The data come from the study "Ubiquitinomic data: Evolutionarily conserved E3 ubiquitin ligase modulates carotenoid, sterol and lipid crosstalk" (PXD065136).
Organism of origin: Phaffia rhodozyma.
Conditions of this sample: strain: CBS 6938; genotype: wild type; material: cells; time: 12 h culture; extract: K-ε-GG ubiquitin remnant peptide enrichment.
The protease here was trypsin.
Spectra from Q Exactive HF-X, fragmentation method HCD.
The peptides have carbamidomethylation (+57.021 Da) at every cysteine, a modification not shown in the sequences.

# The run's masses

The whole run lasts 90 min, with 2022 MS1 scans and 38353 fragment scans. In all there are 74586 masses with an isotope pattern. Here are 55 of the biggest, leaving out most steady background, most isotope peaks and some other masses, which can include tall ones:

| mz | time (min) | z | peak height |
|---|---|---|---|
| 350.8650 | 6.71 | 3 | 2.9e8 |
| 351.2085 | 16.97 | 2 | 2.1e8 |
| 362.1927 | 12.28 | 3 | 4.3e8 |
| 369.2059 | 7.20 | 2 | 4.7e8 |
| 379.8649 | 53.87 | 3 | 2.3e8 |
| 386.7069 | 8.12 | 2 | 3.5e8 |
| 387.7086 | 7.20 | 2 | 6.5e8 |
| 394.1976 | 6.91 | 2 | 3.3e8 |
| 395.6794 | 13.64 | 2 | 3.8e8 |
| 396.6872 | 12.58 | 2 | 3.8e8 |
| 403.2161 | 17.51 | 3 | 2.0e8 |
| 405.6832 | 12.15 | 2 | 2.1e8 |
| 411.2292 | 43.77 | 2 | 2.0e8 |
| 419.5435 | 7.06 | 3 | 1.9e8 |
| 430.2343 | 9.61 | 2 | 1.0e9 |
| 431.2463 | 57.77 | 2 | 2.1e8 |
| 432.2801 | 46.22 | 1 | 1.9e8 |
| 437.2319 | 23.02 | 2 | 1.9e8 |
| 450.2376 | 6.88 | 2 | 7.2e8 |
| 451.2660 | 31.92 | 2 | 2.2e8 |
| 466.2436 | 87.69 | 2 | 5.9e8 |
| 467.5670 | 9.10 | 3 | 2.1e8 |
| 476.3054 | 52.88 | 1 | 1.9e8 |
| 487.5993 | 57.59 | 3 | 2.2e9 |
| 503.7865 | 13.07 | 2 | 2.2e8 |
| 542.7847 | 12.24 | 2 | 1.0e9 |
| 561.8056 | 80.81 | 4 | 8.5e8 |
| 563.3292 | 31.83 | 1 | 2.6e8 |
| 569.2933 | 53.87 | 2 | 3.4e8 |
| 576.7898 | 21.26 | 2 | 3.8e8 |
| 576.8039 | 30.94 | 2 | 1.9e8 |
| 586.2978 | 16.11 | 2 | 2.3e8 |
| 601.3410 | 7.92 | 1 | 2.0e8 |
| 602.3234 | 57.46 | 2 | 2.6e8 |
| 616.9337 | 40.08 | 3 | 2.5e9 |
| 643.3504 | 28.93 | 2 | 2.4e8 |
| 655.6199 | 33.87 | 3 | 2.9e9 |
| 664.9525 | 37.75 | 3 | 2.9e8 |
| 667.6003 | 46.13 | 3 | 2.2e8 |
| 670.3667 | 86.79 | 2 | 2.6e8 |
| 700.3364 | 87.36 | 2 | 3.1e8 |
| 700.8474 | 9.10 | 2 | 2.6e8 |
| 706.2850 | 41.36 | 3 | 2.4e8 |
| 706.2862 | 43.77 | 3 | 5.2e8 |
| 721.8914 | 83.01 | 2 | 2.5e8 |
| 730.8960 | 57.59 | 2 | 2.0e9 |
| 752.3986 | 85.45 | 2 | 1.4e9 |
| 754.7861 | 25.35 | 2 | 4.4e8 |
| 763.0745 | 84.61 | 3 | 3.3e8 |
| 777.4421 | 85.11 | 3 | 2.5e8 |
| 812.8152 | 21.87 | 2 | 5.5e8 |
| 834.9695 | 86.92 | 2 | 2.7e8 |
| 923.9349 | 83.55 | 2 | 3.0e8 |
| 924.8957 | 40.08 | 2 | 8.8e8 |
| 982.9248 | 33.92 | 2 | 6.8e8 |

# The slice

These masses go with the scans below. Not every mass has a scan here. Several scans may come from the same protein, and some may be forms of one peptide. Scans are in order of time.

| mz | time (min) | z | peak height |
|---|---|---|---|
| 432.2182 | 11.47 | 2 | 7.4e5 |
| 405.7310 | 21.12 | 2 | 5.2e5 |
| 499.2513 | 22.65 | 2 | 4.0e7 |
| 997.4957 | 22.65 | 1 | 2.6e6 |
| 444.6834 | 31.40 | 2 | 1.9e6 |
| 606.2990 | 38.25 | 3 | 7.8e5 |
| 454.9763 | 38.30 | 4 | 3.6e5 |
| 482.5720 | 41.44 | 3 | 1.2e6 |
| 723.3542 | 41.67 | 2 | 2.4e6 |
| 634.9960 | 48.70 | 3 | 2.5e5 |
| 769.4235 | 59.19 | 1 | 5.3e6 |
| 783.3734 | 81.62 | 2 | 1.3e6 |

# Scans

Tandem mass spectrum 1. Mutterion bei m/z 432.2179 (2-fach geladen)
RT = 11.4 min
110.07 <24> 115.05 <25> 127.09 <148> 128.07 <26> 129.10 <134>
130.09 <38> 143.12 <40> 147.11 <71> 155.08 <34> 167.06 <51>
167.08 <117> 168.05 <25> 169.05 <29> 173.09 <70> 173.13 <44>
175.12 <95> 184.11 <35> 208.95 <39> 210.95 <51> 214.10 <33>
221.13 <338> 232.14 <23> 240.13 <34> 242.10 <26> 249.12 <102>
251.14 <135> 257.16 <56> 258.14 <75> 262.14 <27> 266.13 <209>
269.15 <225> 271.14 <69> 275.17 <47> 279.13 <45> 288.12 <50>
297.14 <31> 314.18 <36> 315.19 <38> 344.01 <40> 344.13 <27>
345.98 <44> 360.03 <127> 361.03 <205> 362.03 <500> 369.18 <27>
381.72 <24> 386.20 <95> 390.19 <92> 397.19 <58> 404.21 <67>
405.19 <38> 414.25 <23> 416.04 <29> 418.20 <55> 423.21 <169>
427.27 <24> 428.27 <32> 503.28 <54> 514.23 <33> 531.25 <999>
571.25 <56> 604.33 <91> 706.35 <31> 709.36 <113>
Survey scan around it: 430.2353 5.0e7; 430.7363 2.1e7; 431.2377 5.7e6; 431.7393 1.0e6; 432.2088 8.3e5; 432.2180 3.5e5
Peaks accounted for:
y1: 147.11
y2: 275.17
y3: 404.21
y4: 503.28
y5: 604.33
y1-H2O: 129.10
y1-NH3: 130.09
y2-H2O: 257.16
y2-NH3: 258.14
y3-H2O: 386.20
b2-H2O: 242.10
b3-NH3: 344.13
b5-H2O: 571.25
p-H2O++: 423.21
Assignment: QMTVEQK
Confidence in the match: high, 90%

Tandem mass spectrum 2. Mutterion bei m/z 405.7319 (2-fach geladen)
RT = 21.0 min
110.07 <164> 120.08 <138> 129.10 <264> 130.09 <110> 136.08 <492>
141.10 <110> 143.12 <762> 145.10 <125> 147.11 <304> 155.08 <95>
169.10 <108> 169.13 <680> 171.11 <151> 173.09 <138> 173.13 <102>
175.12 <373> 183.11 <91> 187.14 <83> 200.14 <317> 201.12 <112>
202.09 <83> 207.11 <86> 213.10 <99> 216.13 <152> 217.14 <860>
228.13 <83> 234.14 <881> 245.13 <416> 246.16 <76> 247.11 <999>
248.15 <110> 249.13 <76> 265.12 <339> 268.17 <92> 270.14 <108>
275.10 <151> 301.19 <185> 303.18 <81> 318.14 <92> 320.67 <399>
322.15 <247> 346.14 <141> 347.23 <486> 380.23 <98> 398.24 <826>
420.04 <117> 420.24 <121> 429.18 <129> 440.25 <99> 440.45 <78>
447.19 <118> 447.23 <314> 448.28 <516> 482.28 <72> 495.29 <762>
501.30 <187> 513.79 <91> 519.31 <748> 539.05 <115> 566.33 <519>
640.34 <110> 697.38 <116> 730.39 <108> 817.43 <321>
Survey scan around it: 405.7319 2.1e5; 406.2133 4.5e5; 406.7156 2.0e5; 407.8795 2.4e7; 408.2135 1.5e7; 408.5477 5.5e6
Peaks accounted for:
y1: 147.11
y3: 301.19
y4: 398.24
y5: 495.29
y5++: 248.15
y6: 566.33
y7: 697.38
b2: 245.13
y1-H2O: 129.10
y1-NH3: 130.09
y4-H2O: 380.23
a2: 217.14
Assignment: IMAPPPGK
Confidence in the match: very high, 99%

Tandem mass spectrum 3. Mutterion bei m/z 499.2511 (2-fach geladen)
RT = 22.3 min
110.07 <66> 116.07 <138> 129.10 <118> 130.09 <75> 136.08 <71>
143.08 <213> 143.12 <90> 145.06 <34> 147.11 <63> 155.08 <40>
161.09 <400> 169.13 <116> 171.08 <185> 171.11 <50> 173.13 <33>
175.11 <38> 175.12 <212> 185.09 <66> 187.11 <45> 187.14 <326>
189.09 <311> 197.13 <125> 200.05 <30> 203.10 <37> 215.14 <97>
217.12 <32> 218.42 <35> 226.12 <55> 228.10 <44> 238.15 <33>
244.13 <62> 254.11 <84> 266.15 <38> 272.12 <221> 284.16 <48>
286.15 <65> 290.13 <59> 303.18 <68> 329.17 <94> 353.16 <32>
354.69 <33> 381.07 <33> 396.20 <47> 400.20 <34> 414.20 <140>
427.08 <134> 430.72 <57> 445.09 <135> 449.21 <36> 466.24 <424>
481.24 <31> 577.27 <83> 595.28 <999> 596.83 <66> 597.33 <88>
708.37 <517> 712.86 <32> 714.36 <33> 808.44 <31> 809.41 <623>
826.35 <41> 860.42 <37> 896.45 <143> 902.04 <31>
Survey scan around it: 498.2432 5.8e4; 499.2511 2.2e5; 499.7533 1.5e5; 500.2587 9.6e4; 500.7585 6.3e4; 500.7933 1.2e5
Peaks accounted for:
y1: 175.12
y2: 303.18
y3: 466.24
y4: 595.28
y5: 708.37
y5++: 354.69
y6: 809.41
y7: 896.45
b2: 189.09
b3: 290.13
y2-NH3: 286.15
y3-NH3: 449.21
y4-H2O: 577.27
y6-H2O++: 396.20
b2-H2O: 171.08
b3-H2O: 272.12
a2: 161.09
int. TI-CO: 187.14
int. TI-H2O: 197.13
int. TI: 215.14
imm Y: 136.08
Assignment: TSTIEYQR
Confidence in the match: very high, 99%

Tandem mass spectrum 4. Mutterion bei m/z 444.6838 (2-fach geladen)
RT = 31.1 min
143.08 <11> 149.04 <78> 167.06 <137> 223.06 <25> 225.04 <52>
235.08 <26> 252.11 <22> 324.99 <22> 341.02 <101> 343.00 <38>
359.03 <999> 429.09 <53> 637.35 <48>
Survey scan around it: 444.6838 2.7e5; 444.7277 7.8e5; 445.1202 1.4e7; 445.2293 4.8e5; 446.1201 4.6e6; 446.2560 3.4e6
Peaks accounted for: -
Assignment: SMNDYMK
Confidence in the match: low, 60%

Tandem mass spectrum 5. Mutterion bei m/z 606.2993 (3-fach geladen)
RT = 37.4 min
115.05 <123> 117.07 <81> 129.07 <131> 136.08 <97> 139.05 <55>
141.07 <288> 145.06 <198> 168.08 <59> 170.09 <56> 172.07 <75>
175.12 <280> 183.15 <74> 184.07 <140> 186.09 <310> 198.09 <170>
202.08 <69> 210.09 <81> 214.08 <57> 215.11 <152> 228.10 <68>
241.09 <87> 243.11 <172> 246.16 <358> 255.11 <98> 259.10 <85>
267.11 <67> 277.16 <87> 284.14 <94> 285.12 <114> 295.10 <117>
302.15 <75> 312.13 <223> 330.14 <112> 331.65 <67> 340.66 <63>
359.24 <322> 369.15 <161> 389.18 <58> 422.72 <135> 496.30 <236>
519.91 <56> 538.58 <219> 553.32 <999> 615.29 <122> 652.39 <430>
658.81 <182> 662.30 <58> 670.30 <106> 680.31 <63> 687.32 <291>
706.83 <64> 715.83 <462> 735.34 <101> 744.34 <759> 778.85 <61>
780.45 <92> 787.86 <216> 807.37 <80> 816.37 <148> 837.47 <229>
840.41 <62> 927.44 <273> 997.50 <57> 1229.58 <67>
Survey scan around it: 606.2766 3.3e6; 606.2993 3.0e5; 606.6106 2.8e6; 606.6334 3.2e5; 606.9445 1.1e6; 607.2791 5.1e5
Peaks accounted for:
y6: 670.30
y8: 840.41
y9: 927.44
b5: 680.31
b5++: 340.66
b6++: 389.18
b5-H2O: 662.30
b5-H2O++: 331.65
imm Y: 136.08
Assignment: EK(gg)GHNPISGISSEGYK
Confidence in the match: high, 90%

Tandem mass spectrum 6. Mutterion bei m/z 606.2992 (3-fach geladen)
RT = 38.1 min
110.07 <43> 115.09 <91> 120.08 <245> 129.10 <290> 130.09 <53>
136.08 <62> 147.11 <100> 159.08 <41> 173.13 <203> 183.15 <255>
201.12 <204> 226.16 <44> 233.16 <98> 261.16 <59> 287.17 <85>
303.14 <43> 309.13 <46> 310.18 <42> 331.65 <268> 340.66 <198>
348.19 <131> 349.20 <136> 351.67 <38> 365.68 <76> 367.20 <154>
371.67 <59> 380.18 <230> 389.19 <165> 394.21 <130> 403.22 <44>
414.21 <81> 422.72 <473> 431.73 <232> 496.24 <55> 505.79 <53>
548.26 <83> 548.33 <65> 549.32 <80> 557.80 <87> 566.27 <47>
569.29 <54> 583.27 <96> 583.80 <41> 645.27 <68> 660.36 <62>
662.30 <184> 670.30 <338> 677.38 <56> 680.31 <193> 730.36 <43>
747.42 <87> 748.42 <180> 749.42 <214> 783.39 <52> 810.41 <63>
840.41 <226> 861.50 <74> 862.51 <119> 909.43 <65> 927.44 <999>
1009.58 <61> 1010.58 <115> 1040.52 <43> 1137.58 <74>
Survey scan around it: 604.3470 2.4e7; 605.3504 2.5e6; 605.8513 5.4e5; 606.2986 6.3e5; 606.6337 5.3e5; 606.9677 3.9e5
The same precursor as scan 5. Recurring here: that scan's b5, b5++, b6++, y6, y8 and y9.
Peaks accounted for:
y1: 147.11
y2: 310.18
y3: 367.20
y4: 496.24
y5: 583.27
y6: 670.30
y7: 783.39
y8: 840.41
y9: 927.44
y10: 1040.52
y11: 1137.58
y11++: 569.29
b4: 566.27
b5: 680.31
b5++: 340.66
b6++: 389.19
y1-H2O: 129.10
y1-NH3: 130.09
y9-H2O: 909.43
b4-H2O: 548.26
b5-H2O: 662.30
b5-H2O++: 331.65
b6-H2O++: 380.18
int. IS-CO: 173.13
int. IS: 201.12
int. GHN: 309.13
imm H: 110.07
imm Y: 136.08
Assignment: EK(gg)GHNPISGISSEGYK
Confidence in the match: very high, 99%

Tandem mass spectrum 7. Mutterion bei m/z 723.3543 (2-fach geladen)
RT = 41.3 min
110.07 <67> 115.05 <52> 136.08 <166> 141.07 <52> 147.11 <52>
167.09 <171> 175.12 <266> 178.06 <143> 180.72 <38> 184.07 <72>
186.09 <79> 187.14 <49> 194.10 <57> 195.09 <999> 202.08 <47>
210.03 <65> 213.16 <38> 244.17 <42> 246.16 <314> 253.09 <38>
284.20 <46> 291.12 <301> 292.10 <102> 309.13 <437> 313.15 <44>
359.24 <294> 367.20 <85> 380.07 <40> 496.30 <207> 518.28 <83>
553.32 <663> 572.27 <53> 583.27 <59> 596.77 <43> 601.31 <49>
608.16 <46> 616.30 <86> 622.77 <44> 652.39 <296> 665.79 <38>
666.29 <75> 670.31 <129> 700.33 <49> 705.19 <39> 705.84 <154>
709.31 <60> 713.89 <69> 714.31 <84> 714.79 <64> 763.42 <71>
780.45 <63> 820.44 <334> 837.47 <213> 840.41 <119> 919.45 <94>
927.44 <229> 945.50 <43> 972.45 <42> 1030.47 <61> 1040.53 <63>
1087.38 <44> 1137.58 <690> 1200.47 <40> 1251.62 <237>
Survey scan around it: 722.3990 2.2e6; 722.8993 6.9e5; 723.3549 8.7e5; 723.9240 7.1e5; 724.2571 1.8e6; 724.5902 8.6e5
Relative to scan 6, the neutral mass is about 371.18 Da lighter. The peaks in common include scan 6's y1, y3, y5, y6, y8, y9, y10 and y11. Shifted by that mass: that scan's b4 to 195.09 (b2 here), b5 to 309.13 (b3 here).
Peaks accounted for:
y1: 147.11
y3: 367.20
y5: 583.27
y6: 670.31
y8: 840.41
y9: 927.44
y10: 1040.53
y11: 1137.58
y12: 1251.62
b2: 195.09
b3: 309.13
b3-H2O: 291.12
b3-NH3: 292.10
a2: 167.09
imm H: 110.07
imm Y: 136.08
Assignment: GHNPISGISSEGYK
Confidence in the match: very high, 99%

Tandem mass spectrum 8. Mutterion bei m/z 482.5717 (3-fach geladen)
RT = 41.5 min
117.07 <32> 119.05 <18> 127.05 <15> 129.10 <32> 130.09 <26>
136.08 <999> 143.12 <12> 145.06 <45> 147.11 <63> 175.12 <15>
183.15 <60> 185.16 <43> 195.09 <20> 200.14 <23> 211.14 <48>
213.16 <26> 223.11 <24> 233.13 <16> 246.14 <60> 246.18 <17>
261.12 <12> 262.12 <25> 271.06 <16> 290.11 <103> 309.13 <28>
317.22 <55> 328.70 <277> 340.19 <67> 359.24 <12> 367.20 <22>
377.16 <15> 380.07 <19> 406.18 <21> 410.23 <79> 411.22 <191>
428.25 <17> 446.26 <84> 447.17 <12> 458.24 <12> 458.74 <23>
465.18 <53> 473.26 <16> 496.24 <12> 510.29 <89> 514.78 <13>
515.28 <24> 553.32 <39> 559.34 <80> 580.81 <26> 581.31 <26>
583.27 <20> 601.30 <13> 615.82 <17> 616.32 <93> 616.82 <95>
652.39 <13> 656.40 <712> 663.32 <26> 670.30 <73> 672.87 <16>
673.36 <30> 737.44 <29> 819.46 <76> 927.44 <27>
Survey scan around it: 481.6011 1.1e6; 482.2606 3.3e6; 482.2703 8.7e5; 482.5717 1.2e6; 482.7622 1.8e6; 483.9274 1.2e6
The same neutral mass as scan 7, at another charge and at about the same time. Shared peaks include that scan's b2, b3, y1, y3, y5, y6 and y9.
Peaks accounted for:
y1: 147.11
y3: 367.20
y4: 496.24
y5: 583.27
y6: 670.30
y9: 927.44
b2: 195.09
b3: 309.13
b4: 406.18
b7: 663.32
y1-H2O: 129.10
y1-NH3: 130.09
imm Y: 136.08
Assignment: GHNPISGISSEGYK
Confidence in the match: very high, 99%
Apparently also in the isolation window: GSYPIEAVK, charge 2, m/z 482.26; its peaks: b2 145.06, y2 246.18, y3 317.22, y4 446.26, y5 559.34, y6 656.40, y7 819.46

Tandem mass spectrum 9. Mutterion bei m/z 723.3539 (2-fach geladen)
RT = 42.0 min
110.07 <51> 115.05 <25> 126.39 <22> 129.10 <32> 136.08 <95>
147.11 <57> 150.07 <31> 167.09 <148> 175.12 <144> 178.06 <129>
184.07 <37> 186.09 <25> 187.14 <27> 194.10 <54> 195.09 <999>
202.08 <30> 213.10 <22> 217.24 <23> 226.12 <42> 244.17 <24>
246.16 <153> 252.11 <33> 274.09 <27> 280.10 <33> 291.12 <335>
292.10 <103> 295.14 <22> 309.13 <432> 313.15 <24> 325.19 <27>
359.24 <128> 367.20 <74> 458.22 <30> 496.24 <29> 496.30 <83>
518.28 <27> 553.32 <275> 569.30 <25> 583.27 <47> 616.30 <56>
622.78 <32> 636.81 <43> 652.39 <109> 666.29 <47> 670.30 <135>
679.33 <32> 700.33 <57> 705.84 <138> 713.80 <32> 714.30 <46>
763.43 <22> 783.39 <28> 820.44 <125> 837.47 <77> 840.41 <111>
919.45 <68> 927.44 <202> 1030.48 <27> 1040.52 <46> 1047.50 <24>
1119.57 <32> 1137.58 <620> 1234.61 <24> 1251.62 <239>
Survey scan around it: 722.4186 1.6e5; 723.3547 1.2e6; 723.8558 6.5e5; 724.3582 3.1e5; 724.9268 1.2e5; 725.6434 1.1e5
The same neutral mass as scan 8, at another charge. The peaks in common include scan 8's b2, b3, y1, y3, y4, y5, y6 and y9.
Peaks accounted for:
y1: 147.11
y3: 367.20
y4: 496.24
y5: 583.27
y6: 670.30
y7: 783.39
y8: 840.41
y9: 927.44
y10: 1040.52
y11: 1137.58
y11++: 569.30
y12: 1251.62
b2: 195.09
b3: 309.13
y1-H2O: 129.10
y11-H2O: 1119.57
b3-H2O: 291.12
b3-NH3: 292.10
a2: 167.09
int. HN: 252.11
int. NPI: 325.19
imm H: 110.07
imm Y: 136.08
Assignment: GHNPISGISSEGYK
Confidence in the match: very high, 99%

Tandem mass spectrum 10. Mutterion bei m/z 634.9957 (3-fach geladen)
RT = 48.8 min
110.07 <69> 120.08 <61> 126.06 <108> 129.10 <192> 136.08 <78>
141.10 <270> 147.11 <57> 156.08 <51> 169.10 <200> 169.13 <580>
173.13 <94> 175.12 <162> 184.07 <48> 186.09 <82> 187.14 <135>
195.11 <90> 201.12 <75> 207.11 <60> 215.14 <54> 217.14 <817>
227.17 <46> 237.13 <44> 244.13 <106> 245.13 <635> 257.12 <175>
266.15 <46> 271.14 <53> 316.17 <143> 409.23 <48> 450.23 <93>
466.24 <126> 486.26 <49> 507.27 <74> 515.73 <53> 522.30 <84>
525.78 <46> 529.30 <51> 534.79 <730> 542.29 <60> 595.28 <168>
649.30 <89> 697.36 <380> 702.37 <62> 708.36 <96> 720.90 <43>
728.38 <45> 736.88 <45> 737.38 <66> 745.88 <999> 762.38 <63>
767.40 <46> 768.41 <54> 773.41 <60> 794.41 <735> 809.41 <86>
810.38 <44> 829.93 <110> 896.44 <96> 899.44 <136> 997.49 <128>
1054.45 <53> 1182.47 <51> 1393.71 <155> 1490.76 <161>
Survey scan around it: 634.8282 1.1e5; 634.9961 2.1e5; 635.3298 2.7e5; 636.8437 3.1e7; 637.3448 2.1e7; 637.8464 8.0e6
Relative to scan 3, this peptide measures about 905.48 Da heavier. Shared peaks include that scan's y1, y3, y4, y5, y6 and y7.
Peaks accounted for:
y1: 175.12
y3: 466.24
y4: 595.28
y5: 708.36
y6: 809.41
y7: 896.44
y8: 997.49
y11: 1393.71
y11++: 697.36
y12: 1490.76
y12++: 745.88
y13++: 794.41
y14++: 829.93
b2: 245.13
b3: 316.17
y12-H2O++: 736.88
a2: 217.14
int. AP-CO: 141.10
int. AP: 169.10
int. TI-CO: 187.14
int. PP: 195.11
int. TI: 215.14
int. APP: 266.15
imm Y: 136.08
y12-H2O++ isotope: 737.38
Assignment: IMAPPPGK(gg)TSTIEYQR
Confidence in the match: very high, 99%

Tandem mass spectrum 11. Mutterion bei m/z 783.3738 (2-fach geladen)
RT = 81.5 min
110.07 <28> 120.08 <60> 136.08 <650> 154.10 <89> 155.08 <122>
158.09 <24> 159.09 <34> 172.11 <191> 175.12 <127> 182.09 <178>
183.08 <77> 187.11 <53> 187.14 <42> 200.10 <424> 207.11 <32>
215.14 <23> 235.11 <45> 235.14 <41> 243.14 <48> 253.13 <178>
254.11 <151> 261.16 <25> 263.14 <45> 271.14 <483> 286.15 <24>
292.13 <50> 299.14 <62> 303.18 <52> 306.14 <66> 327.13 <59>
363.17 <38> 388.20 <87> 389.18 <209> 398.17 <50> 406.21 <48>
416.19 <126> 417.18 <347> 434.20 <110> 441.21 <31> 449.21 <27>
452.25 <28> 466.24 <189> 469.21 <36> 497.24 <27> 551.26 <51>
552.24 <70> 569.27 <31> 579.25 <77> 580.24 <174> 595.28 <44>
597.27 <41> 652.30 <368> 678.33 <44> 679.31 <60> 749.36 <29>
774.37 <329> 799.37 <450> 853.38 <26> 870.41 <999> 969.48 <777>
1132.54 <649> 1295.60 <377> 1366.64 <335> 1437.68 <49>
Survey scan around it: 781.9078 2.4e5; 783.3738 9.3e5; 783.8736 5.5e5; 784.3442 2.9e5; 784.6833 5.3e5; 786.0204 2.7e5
Peaks accounted for:
y1: 175.12
y3: 303.18
y4: 466.24
y5: 595.28
y6: 652.30
y7: 799.37
y8: 870.41
y9: 969.48
y10: 1132.54
y11: 1295.60
y12: 1366.64
y13: 1437.68
b2: 200.10
b3: 271.14
b4: 434.20
b5: 597.27
y1-NH3: 158.09
y3-NH3: 286.15
y4-NH3: 449.21
y8-NH3: 853.38
b2-H2O: 182.09
b2-NH3: 183.08
b3-H2O: 253.13
b3-NH3: 254.11
b4-H2O: 416.19
b4-NH3: 417.18
b5-H2O: 579.25
b5-NH3: 580.24
b6-H2O: 678.33
b6-NH3: 679.31
b7-H2O: 749.36
a2: 172.11
a3: 243.14
a4: 406.21
a5: 569.27
p-H2O++: 774.37
int. AY-CO: 207.11
int. AY: 235.11
int. YV-CO: 235.14
int. YV: 263.14
int. YGA: 292.13
int. YY-CO: 299.14
int. AAY: 306.14
int. YY: 327.13
int. AYY: 398.17
int. AAYY: 469.21
int. AYYV: 497.24
imm F: 120.08
imm Y: 136.08
Assignment: QAAYYVAFGEYGAR
Confidence in the match: very high, 99%

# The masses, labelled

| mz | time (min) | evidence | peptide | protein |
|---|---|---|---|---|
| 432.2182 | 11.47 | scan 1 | QMTVEQK | Cytochrome c oxidase, subunit IV/COX5b (A0A0F7SIN0) |
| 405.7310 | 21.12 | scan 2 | IMAPPPGK | Cytochrome c oxidase, subunit IV/COX5b (A0A0F7SIN0) |
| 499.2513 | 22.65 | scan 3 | TSTIEYQR | Cytochrome c oxidase, subunit IV/COX5b (A0A0F7SIN0) |
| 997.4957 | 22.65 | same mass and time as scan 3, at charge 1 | TSTIEYQR | Cytochrome c oxidase, subunit IV/COX5b (A0A0F7SIN0) |
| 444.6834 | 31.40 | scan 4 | SMNDYMK (uncertain) | Cytochrome c oxidase, subunit IV/COX5b (A0A0F7SIN0), if the peptide is right |
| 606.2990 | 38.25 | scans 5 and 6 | EK(gg)GHNPISGISSEGYK | Cytochrome c oxidase, subunit IV/COX5b (A0A0F7SIN0) |
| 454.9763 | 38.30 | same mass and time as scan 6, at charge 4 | EK(gg)GHNPISGISSEGYK | Cytochrome c oxidase, subunit IV/COX5b (A0A0F7SIN0) |
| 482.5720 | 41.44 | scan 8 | GHNPISGISSEGYK | Cytochrome c oxidase, subunit IV/COX5b (A0A0F7SIN0) |
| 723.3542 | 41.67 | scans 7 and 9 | GHNPISGISSEGYK | Cytochrome c oxidase, subunit IV/COX5b (A0A0F7SIN0) |
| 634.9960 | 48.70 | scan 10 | IMAPPPGK(gg)TSTIEYQR | Cytochrome c oxidase, subunit IV/COX5b (A0A0F7SIN0) |
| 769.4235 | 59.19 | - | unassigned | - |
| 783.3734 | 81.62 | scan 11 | QAAYYVAFGEYGAR | Cytochrome c oxidase, subunit IV/COX5b (A0A0F7SIN0) |

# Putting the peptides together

- Scans 1, 2, 3, 5, 6, 7, 8, 9, 10 and 11: 7 peptides of Cytochrome c oxidase, subunit IV/COX5b (A0A0F7SIN0, Phaffia rhodozyma). These scans cover residues 86-106, 138-153 and 161-176 of its 182 residues. Scan 4 may belong here too.